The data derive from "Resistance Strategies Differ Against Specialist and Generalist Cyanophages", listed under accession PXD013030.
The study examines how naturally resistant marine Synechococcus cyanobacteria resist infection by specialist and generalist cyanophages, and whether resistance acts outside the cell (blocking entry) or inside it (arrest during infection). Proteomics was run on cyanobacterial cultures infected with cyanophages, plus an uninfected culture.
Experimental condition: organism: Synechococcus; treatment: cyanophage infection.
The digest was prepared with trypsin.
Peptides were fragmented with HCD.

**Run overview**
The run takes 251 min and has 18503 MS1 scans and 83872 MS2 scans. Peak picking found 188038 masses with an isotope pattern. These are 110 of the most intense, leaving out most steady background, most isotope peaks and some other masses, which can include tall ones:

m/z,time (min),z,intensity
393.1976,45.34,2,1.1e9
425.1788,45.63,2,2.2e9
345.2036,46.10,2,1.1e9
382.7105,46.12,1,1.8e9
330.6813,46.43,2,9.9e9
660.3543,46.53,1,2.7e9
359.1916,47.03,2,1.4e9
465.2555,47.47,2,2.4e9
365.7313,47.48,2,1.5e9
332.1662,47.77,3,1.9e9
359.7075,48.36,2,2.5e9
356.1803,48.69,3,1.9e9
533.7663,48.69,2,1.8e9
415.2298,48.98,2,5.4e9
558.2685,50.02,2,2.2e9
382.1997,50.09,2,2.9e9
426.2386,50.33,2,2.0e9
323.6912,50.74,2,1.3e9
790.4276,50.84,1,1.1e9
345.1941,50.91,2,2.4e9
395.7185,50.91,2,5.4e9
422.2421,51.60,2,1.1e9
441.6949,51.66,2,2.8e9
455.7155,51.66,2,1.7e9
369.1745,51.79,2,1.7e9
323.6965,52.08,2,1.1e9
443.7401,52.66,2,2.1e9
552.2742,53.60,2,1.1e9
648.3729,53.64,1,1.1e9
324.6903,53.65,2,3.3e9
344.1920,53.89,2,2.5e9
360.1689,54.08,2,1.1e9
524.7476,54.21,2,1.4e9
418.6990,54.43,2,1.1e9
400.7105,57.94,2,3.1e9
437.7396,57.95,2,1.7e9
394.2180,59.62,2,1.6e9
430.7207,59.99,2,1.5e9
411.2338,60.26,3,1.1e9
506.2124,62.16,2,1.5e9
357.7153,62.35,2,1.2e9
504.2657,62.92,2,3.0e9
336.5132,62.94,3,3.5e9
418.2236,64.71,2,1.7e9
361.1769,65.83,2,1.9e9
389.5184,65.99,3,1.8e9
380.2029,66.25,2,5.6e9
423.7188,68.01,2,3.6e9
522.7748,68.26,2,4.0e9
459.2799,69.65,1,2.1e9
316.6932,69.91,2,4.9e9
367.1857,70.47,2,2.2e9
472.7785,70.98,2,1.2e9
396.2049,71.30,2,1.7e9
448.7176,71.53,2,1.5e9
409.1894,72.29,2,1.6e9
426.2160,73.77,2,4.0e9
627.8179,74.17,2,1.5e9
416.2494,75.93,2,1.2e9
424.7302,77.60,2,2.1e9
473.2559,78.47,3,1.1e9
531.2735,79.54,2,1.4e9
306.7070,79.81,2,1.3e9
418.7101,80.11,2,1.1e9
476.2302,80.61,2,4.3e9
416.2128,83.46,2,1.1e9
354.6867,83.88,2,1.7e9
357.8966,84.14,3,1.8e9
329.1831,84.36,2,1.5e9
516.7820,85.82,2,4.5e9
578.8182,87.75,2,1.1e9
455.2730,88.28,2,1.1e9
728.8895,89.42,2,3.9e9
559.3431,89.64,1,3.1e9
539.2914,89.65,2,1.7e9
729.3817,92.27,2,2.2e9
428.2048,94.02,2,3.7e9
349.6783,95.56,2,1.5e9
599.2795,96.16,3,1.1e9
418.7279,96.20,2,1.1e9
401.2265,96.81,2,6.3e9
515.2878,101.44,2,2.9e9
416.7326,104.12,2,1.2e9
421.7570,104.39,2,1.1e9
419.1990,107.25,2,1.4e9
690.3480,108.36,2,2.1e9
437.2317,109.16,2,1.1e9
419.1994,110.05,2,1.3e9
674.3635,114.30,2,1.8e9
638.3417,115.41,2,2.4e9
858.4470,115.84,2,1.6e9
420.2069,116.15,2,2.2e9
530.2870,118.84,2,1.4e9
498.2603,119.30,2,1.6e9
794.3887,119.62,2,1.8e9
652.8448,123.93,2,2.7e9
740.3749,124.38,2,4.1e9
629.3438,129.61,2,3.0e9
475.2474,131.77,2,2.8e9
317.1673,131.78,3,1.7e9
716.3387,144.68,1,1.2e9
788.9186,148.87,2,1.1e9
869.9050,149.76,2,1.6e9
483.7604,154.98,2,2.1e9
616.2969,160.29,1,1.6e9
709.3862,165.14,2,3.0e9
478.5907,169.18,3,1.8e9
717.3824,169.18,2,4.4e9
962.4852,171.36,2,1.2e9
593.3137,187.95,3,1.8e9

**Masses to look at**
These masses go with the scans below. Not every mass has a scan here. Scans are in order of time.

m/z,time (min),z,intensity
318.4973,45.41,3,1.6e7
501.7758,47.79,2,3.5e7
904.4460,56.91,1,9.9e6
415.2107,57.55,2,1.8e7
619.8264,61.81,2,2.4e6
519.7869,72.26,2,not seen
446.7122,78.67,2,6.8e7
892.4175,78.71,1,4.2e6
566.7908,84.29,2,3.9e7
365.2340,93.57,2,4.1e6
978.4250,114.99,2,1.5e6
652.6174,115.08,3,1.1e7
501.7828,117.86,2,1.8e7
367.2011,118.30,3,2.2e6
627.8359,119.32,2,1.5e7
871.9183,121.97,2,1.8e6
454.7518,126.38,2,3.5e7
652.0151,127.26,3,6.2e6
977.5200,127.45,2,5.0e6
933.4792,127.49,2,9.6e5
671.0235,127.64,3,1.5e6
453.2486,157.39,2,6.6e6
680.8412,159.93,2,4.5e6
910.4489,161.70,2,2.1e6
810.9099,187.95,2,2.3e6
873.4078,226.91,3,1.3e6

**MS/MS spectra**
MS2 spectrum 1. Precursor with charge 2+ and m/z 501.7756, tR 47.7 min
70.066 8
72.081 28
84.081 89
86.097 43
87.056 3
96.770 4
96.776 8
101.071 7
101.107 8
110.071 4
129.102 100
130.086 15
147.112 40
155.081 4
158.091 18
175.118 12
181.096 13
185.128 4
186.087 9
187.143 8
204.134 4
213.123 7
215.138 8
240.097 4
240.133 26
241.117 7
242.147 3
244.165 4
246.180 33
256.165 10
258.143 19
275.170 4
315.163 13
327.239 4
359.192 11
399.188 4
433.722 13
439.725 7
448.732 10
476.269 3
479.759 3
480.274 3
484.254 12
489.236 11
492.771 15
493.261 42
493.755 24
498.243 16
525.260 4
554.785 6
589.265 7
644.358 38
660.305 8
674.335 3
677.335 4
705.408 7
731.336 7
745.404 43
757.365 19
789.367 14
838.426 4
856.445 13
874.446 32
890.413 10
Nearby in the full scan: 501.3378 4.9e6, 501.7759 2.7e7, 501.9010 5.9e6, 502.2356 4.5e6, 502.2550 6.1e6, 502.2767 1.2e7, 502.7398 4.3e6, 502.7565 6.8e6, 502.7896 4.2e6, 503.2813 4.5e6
Peptide: KETPATEVK
Reliability: very high, 99%
Peak identities:
147.11,y1
246.18,y2
476.27,y4
644.36,y6
745.40,y7
874.45,y8
258.14,b2
359.19,b3
757.37,b7
129.10,y1-H2O
130.09,y1-NH3
240.13,b2-H2O
241.12,b2-NH3
838.43,b8-H2O
101.11,a1
492.77,parent-H2O^2+
493.26,parent-NH3^2+
399.19,int(ETPA)
70.07,imm(P)
72.08,imm(V)
84.08,imm(K-NH3)

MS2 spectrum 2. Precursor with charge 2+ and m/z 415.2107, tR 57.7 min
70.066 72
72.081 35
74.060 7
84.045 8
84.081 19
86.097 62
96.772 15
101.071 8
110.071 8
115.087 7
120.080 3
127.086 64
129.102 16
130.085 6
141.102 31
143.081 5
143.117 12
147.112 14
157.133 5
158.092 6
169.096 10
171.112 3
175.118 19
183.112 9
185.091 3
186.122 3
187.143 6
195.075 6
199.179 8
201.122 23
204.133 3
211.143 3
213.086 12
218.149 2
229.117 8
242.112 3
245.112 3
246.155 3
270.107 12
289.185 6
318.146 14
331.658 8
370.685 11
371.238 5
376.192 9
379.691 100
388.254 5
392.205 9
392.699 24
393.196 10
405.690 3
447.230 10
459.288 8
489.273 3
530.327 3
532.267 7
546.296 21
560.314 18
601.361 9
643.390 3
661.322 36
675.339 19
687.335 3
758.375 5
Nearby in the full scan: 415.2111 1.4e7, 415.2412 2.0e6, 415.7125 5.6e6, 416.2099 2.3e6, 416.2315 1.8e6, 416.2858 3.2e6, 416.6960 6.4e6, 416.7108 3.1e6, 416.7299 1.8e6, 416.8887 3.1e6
Peptide: APDGLNSR
Reliability: very high, 99%
Peak identities:
175.12,y1
376.19,y3
489.27,y4
546.30,y5
661.32,y6
758.38,y7
379.69,y7^2+
169.10,b2
158.09,y1-NH3
370.69,y7-H2O^2+
141.10,a2
143.12,int(GL-CO)
171.11,int(GL)
185.09,int(PD-CO)
213.09,int(PD)
270.11,int(PDG)
70.07,imm(P)
86.10,imm(L/I)

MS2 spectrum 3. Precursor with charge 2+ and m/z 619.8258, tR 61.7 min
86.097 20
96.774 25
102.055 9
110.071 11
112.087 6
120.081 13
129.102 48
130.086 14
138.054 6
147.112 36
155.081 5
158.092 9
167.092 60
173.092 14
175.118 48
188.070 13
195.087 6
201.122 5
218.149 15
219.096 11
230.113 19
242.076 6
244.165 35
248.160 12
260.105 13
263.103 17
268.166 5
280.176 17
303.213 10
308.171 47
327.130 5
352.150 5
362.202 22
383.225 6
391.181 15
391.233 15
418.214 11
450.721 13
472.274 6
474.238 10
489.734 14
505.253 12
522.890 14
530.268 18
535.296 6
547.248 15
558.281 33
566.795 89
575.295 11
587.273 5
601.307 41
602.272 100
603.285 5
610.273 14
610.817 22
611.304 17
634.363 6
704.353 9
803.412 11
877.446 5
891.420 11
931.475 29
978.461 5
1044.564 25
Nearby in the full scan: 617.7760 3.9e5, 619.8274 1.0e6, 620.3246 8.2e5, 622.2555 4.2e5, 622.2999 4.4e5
Peptide: H(cam)LQVVQDGSAK
Reliability: low, 55%
Could also be: (cam)-HLQVVQDGSAK - very low, 35%
Peak identities (best match):
147.11,y1
218.15,y2
362.20,y4
704.35,y7
803.41,y8
931.48,y9
1044.56,y10
308.17,b2
535.30,b4
634.36,b5
877.45,b7
129.10,y1-H2O
130.09,y1-NH3
201.12,y2-NH3
230.11,y5-H2O^2+
587.27,y6-H2O
418.21,b3-H2O
167.09,a1
280.18,a2
610.82,parent-H2O^2+
611.30,parent-NH3^2+
86.10,imm(L/I)
110.07,imm(H)

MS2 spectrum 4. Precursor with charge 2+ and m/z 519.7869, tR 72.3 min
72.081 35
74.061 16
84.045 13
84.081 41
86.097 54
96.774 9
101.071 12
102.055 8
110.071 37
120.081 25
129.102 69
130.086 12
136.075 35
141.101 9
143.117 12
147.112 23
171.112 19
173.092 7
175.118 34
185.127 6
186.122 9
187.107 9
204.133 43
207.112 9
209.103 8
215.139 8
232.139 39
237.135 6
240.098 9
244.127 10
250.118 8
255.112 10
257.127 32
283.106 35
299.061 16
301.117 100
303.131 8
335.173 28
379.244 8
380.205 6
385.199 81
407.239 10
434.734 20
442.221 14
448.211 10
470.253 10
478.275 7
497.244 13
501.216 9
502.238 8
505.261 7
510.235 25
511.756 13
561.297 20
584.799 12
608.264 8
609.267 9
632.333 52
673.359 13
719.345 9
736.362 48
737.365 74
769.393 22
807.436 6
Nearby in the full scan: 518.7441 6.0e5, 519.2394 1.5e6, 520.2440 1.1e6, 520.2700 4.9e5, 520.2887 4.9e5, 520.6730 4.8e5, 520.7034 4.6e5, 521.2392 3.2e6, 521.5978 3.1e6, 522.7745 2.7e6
Peptide: VAVHAITDGR
Reliability: very high, 99%
Peak identities:
175.12,y1
232.14,y2
448.21,y4
561.30,y5
632.33,y6
769.39,y7
385.20,y7^2+
434.73,y8^2+
470.25,y9^2+
171.11,b2
407.24,b4
478.28,b5
807.44,b8
143.12,a2
379.24,a4
72.08,imm(V)
74.06,imm(T)
86.10,imm(L/I)
110.07,imm(H)

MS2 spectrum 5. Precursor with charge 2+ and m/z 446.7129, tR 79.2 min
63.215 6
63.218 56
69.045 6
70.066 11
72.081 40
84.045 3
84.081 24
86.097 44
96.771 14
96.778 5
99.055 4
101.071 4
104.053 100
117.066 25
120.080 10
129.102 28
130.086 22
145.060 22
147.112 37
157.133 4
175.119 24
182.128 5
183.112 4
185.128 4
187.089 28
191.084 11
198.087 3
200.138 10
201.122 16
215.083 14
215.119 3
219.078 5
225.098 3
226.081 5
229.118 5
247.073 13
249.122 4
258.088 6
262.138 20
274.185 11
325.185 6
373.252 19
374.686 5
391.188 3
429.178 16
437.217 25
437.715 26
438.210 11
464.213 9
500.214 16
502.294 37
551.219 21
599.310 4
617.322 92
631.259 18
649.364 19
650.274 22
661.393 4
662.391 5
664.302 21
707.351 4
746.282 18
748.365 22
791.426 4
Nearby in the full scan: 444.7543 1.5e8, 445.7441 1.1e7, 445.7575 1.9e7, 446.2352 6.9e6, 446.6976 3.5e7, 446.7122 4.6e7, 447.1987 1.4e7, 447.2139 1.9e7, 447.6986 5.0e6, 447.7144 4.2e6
Peptide: GSMDEVVR
Reliability: very high, 99%
Peak identities:
175.12,y1
274.19,y2
373.25,y3
502.29,y4
617.32,y5
748.37,y6
374.69,y6^2+
145.06,b2
599.31,y5-H2O
258.09,b3-H2O
117.07,a2
72.08,imm(V)
84.05,imm(E-H2O)
104.05,imm(M)

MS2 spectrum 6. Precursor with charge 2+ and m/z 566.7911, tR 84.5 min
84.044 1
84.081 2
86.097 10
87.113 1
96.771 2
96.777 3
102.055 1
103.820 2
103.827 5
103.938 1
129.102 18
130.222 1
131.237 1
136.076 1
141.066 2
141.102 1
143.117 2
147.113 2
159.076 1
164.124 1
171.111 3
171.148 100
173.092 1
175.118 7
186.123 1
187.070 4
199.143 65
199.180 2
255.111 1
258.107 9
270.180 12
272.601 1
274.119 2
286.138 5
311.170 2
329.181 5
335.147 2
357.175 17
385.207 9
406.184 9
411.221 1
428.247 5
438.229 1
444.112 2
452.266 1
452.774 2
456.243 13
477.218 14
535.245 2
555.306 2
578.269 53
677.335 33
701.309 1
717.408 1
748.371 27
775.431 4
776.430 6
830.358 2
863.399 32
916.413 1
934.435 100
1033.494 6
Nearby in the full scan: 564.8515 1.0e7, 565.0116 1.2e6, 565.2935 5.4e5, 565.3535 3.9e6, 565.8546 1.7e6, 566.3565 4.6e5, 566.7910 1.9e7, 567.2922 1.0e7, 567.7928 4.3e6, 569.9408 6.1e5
Peptide: VVADAVTAAC(cam)R
Reliability: very high, 99%
Peak identities:
175.12,y1
335.15,y2
406.18,y3
477.22,y4
578.27,y5
677.34,y6
748.37,y7
863.40,y8
934.44,y9
1033.49,y10
199.14,b2
270.18,b3
385.21,b4
456.24,b5
555.31,b6
916.41,y9-H2O
438.23,b5-H2O
171.15,a2
428.25,a5
143.12,int(VA-CO)
159.08,int(AD-CO)
171.11,int(VA)
173.09,int(TA)
187.07,int(AD)
258.11,int(ADA)
286.14,int(VAD)
357.18,int(VADA)

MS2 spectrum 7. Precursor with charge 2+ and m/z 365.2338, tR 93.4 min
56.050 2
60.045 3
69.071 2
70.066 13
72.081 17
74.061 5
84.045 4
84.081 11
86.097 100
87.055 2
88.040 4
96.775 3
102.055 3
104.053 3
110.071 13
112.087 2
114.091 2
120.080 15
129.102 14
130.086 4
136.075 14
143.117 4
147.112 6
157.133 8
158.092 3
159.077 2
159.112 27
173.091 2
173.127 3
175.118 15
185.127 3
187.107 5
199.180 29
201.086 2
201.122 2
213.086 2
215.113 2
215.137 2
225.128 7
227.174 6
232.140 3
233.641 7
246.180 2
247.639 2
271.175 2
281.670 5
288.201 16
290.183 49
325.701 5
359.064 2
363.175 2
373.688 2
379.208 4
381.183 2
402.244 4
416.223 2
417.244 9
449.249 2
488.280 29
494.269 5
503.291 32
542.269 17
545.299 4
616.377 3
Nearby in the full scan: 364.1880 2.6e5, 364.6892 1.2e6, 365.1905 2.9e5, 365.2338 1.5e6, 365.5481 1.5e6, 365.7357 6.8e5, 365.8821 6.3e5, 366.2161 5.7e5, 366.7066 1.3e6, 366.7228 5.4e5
Peptide: LITGIGR
Reliability: high, 95%
Peak identities:
175.12,y1
232.14,y2
402.24,y4
503.29,y5
616.38,y6
227.17,b2
158.09,y1-NH3
215.11,y2-NH3
199.18,a2
74.06,imm(T)
86.10,imm(L/I)
112.09,imm(R-NH3)
Likely interfering peptide: HKDLIAEIR, 3+, precursor 365.55. Ions: y2 288.20, b3 381.18, y3 417.24, y4 488.28, b4 494.27

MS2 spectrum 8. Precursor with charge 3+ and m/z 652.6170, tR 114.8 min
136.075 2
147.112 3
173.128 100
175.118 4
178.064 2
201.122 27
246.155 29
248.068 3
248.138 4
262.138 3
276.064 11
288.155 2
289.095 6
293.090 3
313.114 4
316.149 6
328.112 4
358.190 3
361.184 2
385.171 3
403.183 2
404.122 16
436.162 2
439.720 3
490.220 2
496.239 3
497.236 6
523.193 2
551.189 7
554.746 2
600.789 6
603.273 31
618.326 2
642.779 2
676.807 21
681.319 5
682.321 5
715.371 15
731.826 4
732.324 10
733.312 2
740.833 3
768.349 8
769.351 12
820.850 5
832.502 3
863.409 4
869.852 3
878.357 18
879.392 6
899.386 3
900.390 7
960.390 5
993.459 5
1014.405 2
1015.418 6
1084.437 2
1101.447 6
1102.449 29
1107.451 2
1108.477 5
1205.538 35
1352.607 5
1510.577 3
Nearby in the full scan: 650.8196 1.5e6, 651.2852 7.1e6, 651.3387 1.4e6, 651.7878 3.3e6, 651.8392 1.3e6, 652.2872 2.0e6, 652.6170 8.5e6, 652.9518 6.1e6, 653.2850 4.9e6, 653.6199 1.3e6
Peptide: TVDC(cam)QFPDDYPKEDAR
Reliability: very high, 99%
Peak identities:
175.12,y1
246.16,y2
361.18,y3
490.22,y4
715.37,y6
358.19,y6^2+
439.72,y7^2+
993.46,y8
497.24,y8^2+
1108.48,y9
554.75,y9^2+
1205.54,y10
603.27,y10^2+
1352.61,y11
676.81,y11^2+
740.83,y12^2+
820.85,y13^2+
878.36,y14^2+
201.12,b2
316.15,b3
731.83,y12-H2O^2+
732.32,y12-NH3^2+
869.85,y14-NH3^2+
173.13,a2
288.16,a3
248.07,int(DC(cam)-CO)
276.06,int(DC(cam))
289.10,int(C(cam)Q)
328.11,int(PDD)
404.12,int(DC(cam)Q)
436.16,int(C(cam)QF)
551.19,int(DC(cam)QF)
136.08,imm(Y)
Likely interfering peptide: SLSDMSGQSFDK, 2+, precursor 651.29. Ions: y1 147.11, y2 262.14, b4 403.18, y4 496.24, y6 681.32, y7 768.35, y8 899.39, y10 1101.45

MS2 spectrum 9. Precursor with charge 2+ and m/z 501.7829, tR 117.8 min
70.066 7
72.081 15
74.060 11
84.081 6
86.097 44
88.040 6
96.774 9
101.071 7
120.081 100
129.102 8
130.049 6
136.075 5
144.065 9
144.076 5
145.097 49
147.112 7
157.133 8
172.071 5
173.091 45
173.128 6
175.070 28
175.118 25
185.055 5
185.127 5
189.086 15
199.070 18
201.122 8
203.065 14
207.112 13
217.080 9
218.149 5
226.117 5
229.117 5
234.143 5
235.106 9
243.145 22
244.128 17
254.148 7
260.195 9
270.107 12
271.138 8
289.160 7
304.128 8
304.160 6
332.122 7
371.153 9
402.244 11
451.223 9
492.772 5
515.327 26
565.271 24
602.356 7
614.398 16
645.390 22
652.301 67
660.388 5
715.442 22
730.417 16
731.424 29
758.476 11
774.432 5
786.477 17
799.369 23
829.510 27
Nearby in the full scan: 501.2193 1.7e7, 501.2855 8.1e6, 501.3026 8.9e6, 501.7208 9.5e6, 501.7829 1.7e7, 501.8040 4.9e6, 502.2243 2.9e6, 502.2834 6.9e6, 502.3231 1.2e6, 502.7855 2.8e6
Peptide: unknown

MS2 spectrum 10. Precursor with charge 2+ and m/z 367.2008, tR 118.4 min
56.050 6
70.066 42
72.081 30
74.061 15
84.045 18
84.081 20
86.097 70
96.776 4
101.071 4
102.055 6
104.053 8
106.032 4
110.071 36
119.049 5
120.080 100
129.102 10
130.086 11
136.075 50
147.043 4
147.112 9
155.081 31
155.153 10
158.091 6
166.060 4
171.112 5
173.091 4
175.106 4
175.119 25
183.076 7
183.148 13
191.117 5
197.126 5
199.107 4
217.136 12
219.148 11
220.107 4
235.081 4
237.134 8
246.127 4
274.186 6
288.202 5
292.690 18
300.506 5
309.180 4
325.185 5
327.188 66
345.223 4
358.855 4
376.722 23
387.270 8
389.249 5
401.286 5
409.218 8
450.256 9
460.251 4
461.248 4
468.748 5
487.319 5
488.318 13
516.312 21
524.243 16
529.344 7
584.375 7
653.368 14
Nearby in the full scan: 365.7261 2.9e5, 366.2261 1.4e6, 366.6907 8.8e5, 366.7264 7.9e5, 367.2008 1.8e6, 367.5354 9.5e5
Peptide: unidentified

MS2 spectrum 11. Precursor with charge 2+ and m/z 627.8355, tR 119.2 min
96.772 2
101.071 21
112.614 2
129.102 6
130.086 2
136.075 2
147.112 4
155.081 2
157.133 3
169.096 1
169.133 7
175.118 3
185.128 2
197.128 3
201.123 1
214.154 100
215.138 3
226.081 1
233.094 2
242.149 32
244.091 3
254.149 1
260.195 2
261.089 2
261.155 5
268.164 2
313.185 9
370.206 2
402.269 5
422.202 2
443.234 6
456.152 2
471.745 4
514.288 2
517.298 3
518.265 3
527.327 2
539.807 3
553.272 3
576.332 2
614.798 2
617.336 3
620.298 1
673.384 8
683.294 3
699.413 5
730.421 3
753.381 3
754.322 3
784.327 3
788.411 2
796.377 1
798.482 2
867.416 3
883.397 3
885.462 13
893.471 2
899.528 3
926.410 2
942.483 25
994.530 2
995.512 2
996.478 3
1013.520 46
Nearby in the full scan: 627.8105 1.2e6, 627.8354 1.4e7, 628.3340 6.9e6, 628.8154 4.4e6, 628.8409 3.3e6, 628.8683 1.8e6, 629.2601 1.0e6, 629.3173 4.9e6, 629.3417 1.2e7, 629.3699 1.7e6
Peptide: (cam)-AIAGPDGVDAAIK
Reliability: low, 60%
Peak identities:
147.11,y1
260.20,y2
402.27,y4
517.30,y5
673.38,y7
788.41,y8
885.46,y9
443.23,y9^2+
942.48,y10
471.75,y10^2+
1013.52,y11
242.15,b2
313.19,b3
370.21,b4
129.10,y1-H2O
130.09,y1-NH3
995.51,y11-H2O
101.07,a1
214.15,a2
155.08,int(GP)
157.13,int(IA-CO)
185.13,int(IA)

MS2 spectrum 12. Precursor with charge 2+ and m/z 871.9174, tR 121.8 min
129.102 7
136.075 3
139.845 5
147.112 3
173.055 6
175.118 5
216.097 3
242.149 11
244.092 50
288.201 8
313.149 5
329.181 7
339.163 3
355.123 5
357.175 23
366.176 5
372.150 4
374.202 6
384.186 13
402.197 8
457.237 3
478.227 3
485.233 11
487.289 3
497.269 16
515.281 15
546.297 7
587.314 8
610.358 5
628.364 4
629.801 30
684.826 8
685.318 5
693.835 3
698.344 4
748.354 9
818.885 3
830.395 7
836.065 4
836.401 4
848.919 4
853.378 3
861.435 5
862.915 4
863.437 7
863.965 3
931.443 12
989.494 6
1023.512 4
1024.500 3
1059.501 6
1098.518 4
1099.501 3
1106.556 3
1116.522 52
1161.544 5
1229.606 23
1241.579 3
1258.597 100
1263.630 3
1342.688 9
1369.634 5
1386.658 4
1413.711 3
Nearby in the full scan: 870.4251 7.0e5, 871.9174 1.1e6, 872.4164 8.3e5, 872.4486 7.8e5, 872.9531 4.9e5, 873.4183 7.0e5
Peptide: DGALQPGDQLSDAAGTAR
Reliability: very high, 99%
Peak identities:
175.12,y1
546.30,y6
748.35,y8
861.44,y9
989.49,y10
1161.54,y12
1258.60,y13
629.80,y13^2+
1386.66,y14
693.84,y14^2+
173.06,b2
244.09,b3
357.18,b4
485.23,b5
1241.58,y13-NH3
1369.63,y14-NH3
684.83,y14-H2O^2+
685.32,y14-NH3^2+
339.16,b4-H2O
216.10,a3
329.18,a4
457.24,a5
862.92,parent-H2O^2+
242.15,int(LQ)

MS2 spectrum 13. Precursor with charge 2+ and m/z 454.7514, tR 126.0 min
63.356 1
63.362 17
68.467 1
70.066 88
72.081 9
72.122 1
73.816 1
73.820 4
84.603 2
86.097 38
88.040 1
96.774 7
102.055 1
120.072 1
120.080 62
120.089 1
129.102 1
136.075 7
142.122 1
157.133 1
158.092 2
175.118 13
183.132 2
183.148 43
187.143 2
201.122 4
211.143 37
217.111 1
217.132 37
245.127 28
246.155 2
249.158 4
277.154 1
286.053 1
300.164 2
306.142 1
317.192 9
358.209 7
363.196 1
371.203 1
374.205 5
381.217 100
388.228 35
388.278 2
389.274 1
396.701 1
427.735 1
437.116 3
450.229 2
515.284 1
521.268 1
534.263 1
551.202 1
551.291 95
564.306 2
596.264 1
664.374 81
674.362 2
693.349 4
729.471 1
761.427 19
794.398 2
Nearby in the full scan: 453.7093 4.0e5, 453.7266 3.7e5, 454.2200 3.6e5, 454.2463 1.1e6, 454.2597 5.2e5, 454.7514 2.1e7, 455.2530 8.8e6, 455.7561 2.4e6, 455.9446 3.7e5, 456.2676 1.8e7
Peptide: FPLYAAAR
Reliability: very high, 99%
Peak identities:
175.12,y1
246.16,y2
317.19,y3
388.23,y4
551.29,y5
664.37,y6
761.43,y7
381.22,y7^2+
245.13,b2
358.21,b3
521.27,b4
158.09,y1-NH3
300.16,y3-NH3
371.20,y4-NH3
534.26,y5-NH3
217.13,a2
183.15,int(PL-CO)
211.14,int(PL)
249.16,int(LY-CO)
277.15,int(LY)
306.14,int(YAA)
374.21,int(PLY)
70.07,imm(P)
86.10,imm(L/I)
120.08,imm(F)
136.08,imm(Y)

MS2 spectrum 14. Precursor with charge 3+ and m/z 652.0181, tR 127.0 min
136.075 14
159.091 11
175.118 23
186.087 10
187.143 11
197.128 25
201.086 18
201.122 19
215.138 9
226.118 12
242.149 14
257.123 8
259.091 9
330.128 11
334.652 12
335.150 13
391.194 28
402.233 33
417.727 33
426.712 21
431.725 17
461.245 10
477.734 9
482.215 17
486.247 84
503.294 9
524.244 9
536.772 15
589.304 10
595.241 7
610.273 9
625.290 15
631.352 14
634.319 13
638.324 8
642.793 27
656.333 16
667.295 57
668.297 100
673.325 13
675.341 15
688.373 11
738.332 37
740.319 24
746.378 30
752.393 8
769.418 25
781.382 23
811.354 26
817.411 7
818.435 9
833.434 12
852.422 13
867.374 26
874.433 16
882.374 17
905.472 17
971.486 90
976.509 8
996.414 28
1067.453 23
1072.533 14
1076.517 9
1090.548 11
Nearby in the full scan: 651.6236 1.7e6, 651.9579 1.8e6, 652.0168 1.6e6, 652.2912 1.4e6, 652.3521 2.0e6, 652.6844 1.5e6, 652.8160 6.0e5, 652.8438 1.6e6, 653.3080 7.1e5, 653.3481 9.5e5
Peptide: LQQQSALLTPQDQSIQR
Reliability: very high, 99%
Peak identities:
175.12,y1
503.29,y4
631.35,y5
746.38,y6
874.43,y7
971.49,y8
486.25,y8^2+
1072.53,y9
536.77,y9^2+
242.15,b2
656.33,b6
769.42,b7
477.73,y8-NH3^2+
638.32,b6-H2O
752.39,b7-NH3

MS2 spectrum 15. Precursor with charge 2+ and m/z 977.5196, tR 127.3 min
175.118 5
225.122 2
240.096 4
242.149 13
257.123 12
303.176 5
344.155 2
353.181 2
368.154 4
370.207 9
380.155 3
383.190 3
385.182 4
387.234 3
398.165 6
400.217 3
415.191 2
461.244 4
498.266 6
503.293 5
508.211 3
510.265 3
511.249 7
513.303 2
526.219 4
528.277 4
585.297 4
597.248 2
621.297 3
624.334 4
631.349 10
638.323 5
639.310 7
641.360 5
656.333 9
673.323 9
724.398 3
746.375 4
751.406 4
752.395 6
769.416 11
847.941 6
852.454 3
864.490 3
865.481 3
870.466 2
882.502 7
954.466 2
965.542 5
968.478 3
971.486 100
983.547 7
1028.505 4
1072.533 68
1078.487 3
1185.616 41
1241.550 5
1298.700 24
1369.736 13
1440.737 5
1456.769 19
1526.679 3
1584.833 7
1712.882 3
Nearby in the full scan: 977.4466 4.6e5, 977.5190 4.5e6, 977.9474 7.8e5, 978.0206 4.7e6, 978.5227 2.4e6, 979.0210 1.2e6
Same neutral mass as scan 14, in a different charge state and at about the same time. Recurring here: that scan's b6, b7, y1, y4, y5, y6, y8 and y9.
Peptide: LQQQSALLTPQDQSIQR
Reliability: very high, 99%
Peak identities:
175.12,y1
303.18,y2
503.29,y4
631.35,y5
746.38,y6
971.49,y8
1072.53,y9
1185.62,y10
1298.70,y11
1369.74,y12
1456.77,y13
1584.83,y14
1712.88,y15
242.15,b2
370.21,b3
498.27,b4
585.30,b5
656.33,b6
769.42,b7
882.50,b8
983.55,b9
954.47,y8-NH3
847.94,y15-H2O^2+
225.12,b2-NH3
353.18,b3-NH3
638.32,b6-H2O
639.31,b6-NH3
751.41,b7-H2O
752.40,b7-NH3
864.49,b8-H2O
865.48,b8-NH3
965.54,b9-H2O
257.12,int(QQ)
344.16,int(QQS)
385.18,int(QQQ)
400.22,int(QSAL)
415.19,int(QQSA)

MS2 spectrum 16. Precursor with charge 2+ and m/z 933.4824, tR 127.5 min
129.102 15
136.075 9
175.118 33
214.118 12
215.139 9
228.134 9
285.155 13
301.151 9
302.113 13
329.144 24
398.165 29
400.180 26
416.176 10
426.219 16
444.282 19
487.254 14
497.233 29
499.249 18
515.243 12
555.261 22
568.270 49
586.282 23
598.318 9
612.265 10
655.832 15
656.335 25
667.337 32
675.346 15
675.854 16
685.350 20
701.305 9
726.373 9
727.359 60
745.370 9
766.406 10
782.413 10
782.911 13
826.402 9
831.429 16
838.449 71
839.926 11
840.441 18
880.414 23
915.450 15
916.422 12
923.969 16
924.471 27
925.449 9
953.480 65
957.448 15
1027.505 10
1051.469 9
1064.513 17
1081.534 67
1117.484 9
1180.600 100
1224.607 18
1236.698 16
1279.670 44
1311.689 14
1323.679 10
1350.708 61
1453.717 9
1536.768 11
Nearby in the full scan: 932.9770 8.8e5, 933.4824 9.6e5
Peptide: SVDGGVAVVQN(deam)GIIENHR at M+1
Reliability: high, 90%
Peak identities:
175.12,y1
426.22,y3
555.26,y4
838.45,y7
953.48,y8
1081.53,y9
1180.60,y10
1279.67,y11
1350.71,y12
675.85,y12^2+
782.41,y15^2+
839.93,y16^2+
416.18,b5
515.24,b6
586.28,b7
685.35,b8
1027.51,b11
1064.51,y9-NH3
398.17,b5-H2O
497.23,b6-H2O
568.27,b7-H2O
667.34,b8-H2O
766.41,b9-H2O
923.97,parent-H2O^2+
924.47,parent-NH3^2+
214.12,int(GGV)
228.13,int(VQ)
285.16,int(GGVA)
329.14,int(VDGG)
400.18,int(VQN(deam)G)
782.91,y15^2+ M+1

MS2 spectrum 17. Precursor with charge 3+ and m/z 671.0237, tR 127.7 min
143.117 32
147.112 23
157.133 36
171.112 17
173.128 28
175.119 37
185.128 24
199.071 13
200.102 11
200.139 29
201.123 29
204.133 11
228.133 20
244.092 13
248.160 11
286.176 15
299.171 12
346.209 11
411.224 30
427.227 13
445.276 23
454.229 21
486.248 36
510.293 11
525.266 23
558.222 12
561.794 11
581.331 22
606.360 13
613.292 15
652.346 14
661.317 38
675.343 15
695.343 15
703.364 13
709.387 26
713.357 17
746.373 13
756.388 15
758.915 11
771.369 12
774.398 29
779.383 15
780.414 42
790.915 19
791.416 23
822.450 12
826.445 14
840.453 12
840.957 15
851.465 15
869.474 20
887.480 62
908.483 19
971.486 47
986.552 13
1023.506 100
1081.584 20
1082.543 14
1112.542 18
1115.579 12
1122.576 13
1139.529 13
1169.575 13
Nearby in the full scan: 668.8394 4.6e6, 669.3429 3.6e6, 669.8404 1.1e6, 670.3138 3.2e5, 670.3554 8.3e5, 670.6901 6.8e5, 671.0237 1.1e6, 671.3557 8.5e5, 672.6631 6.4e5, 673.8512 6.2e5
Relative to scan 14, the neutral mass is about 57.02 Da heavier. The peaks in common include that scan's y1, y6, y8 and y8^2+. Shifted by that mass: scan 14's b2 to 299.17, b6 to 713.36, b7 to 826.45.
Peptide: (cam)-LQQQSALLTPQDQSIQR
Reliability: high, 90%
Peak identities:
175.12,y1
746.37,y6
971.49,y8
486.25,y8^2+
171.11,b1
299.17,b2
427.23,b3
713.36,b6
826.45,b7
695.34,b6-H2O
143.12,a1

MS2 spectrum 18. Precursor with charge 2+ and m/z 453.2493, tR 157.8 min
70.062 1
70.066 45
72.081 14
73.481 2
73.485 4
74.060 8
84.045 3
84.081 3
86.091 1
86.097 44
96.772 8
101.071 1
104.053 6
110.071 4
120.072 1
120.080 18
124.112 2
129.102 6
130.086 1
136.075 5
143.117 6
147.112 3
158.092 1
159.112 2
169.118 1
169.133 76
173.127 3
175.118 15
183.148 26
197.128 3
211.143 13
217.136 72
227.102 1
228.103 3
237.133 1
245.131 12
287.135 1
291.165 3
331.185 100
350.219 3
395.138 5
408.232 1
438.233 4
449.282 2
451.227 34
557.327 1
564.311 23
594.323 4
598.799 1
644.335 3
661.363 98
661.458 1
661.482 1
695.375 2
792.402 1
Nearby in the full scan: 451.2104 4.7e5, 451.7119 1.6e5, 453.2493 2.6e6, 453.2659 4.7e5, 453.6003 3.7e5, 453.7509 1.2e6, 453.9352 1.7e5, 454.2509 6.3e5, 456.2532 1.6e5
Peptide: LMPLFER
Reliability: very high, 99%
Peak identities:
175.12,y1
451.23,y3
564.31,y4
661.36,y5
331.19,y5^2+
792.40,y6
245.13,b2
158.09,y1-NH3
287.14,y2-NH3
644.34,y5-NH3
217.14,a2
183.15,int(PL-CO)
211.14,int(PL)
70.07,imm(P)
84.05,imm(E-H2O)
86.10,imm(L/I)
104.05,imm(M)
120.08,imm(F)

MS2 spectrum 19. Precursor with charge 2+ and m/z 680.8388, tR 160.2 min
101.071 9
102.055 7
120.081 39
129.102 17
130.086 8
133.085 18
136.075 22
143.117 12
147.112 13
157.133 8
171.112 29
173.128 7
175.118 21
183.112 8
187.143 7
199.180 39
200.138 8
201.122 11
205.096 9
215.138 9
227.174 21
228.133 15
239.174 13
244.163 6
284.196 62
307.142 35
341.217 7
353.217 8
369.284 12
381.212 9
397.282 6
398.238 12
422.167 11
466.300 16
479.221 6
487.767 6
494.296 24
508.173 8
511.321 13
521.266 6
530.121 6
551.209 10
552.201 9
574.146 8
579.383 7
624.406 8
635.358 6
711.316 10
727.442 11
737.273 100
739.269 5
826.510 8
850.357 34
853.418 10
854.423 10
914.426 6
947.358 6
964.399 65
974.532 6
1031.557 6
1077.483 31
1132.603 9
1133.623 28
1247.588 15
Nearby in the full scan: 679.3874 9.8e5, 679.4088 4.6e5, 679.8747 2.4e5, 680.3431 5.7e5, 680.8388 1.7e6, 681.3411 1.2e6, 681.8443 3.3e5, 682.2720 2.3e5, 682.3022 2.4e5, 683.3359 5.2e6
Peptide: IGLLNIGEEDC(cam)K
Reliability: very high, 99%
Peak identities:
147.11,y1
307.14,y2
422.17,y3
551.21,y4
737.27,y6
850.36,y7
964.40,y8
1077.48,y9
1247.59,y11
171.11,b2
284.20,b3
397.28,b4
511.32,b5
624.41,b6
129.10,y1-H2O
130.09,y1-NH3
494.30,b5-NH3
143.12,a2
369.28,a4
199.18,int(LL-CO)
200.14,int(LN-CO)
227.17,int(LL)
228.13,int(LN)
341.22,int(LLN)
398.24,int(GLLN)
102.06,imm(E)

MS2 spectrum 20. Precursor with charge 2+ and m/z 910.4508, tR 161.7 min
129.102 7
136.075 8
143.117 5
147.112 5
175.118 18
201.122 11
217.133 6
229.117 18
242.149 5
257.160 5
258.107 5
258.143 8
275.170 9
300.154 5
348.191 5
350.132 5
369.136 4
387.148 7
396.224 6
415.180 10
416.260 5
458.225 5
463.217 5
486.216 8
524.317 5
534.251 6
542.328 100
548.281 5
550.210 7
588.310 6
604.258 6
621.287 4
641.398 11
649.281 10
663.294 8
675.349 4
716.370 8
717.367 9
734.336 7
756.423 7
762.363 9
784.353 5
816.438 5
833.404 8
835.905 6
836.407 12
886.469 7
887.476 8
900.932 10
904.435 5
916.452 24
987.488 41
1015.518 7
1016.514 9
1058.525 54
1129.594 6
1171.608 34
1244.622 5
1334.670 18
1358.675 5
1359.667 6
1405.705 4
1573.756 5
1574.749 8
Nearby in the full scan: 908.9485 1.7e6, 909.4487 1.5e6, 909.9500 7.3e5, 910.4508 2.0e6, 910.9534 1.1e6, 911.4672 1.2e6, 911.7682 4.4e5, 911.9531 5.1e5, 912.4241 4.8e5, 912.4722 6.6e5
Peptide: VEADAYLAAC(cam)DVPGIQK
Reliability: very high, 99%
Peak identities:
147.11,y1
275.17,y2
542.33,y5
641.40,y6
756.42,y7
916.45,y8
987.49,y9
1058.53,y10
1171.61,y11
1334.67,y12
1405.71,y13
229.12,b2
300.15,b3
415.18,b4
486.22,b5
649.28,b6
762.36,b7
833.40,b8
904.44,b9
129.10,y1-H2O
257.16,y2-H2O
258.14,y2-NH3
1573.76,y15-H2O
1574.75,y15-NH3
201.12,a2
458.23,a5
621.29,a6
242.15,int(IQ)
258.11,int(ADA)
348.19,int(AYL)
350.13,int(DAY)
387.15,int(EADA)
396.22,int(PGIQ)
463.22,int(DAYL)
136.08,imm(Y)

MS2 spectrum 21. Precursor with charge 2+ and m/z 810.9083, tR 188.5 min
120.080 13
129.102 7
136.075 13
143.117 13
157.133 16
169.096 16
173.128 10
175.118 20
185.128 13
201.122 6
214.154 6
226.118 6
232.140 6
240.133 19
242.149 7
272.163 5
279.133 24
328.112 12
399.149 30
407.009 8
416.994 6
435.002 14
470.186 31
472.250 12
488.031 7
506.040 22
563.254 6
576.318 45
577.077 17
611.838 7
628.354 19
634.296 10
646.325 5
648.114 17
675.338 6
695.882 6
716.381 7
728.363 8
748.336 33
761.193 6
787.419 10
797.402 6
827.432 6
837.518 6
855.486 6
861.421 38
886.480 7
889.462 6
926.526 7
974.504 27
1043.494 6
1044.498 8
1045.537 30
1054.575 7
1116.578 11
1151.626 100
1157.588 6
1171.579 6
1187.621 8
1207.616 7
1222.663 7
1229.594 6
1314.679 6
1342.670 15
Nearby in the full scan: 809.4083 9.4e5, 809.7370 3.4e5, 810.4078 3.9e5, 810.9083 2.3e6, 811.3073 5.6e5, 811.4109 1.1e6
Peptide: DDPAAPGAANLPWLGR
Reliability: very high, 99%
Peak identities:
175.12,y1
232.14,y2
628.35,y5
855.49,y7
1054.58,y10
1151.63,y11
576.32,y11^2+
1222.66,y12
611.84,y12^2+
695.88,y14^2+
328.11,b3
399.15,b4
470.19,b5
226.12,int(APG)
240.13,int(PAA)
Likely interfering peptide: EITDRDLEAIVSEQVQQPEAR, 3+, precursor 809.40. Ions: y4 472.25, y6 728.36, y7 827.43, b9 1043.49, b12 1342.67

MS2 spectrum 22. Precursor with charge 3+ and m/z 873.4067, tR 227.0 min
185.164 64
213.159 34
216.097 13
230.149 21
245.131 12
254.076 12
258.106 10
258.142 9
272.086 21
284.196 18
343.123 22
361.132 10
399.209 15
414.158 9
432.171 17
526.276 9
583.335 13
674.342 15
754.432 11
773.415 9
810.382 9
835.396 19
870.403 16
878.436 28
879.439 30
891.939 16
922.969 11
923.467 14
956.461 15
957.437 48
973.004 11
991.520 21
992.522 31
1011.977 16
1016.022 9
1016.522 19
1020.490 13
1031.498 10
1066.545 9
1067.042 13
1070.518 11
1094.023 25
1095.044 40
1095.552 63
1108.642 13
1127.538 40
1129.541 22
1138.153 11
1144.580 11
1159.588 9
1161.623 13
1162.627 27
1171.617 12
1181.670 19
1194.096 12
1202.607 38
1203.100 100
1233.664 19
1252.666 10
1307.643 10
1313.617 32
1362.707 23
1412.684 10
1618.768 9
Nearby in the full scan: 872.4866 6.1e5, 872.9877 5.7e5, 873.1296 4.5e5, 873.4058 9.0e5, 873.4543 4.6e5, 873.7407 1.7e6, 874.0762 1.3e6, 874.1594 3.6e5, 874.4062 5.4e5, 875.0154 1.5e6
Peptide: DSSAAFQELGAEVWGISGDDAISHR
Reliability: very high, 99%
Peak identities:
399.21,y3
870.40,y8
957.44,y9
1070.52,y10
1127.54,y11
1313.62,y12
1412.68,y13
835.40,y16^2+
891.94,y17^2+
956.46,y18^2+
1020.49,y19^2+
1094.02,y20^2+
1129.54,y21^2+
361.13,b4
432.17,b5
1011.98,y19-NH3^2+
272.09,b3-H2O
343.12,b4-H2O
414.16,b5-H2O
258.11,int(GAE)
258.14,int(GIS)
Likely interfering peptide: VALVEAGIIGMTVSEVR, 2+, precursor 872.49. Ions: b3 284.20, y8 878.44, y9 991.52, y11 1161.62

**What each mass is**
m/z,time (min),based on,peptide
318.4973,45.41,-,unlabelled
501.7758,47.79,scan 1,KETPATEVK
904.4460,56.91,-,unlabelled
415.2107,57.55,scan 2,APDGLNSR
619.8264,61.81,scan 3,H(cam)LQVVQDGSAK (site uncertain)
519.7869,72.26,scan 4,VAVHAITDGR
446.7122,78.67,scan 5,GSMDEVVR
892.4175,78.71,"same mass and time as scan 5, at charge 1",GSMDEVVR
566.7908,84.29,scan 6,VVADAVTAAC(cam)R
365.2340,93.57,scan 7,LITGIGR
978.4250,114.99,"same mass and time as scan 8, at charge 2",TVDC(cam)QFPDDYPKEDAR
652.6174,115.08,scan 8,TVDC(cam)QFPDDYPKEDAR
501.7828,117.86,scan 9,unlabelled
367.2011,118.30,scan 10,unlabelled
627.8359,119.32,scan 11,(cam)-AIAGPDGVDAAIK (uncertain)
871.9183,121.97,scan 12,DGALQPGDQLSDAAGTAR
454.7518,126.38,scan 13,FPLYAAAR
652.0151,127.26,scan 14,LQQQSALLTPQDQSIQR
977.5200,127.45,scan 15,LQQQSALLTPQDQSIQR
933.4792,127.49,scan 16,SVDGGVAVVQN(deam)GIIENHR at M+1
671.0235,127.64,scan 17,(cam)-LQQQSALLTPQDQSIQR
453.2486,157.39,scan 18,LMPLFER
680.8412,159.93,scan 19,IGLLNIGEEDC(cam)K
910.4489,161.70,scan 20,VEADAYLAAC(cam)DVPGIQK
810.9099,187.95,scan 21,DDPAAPGAANLPWLGR
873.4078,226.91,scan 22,DSSAAFQELGAEVWGISGDDAISHR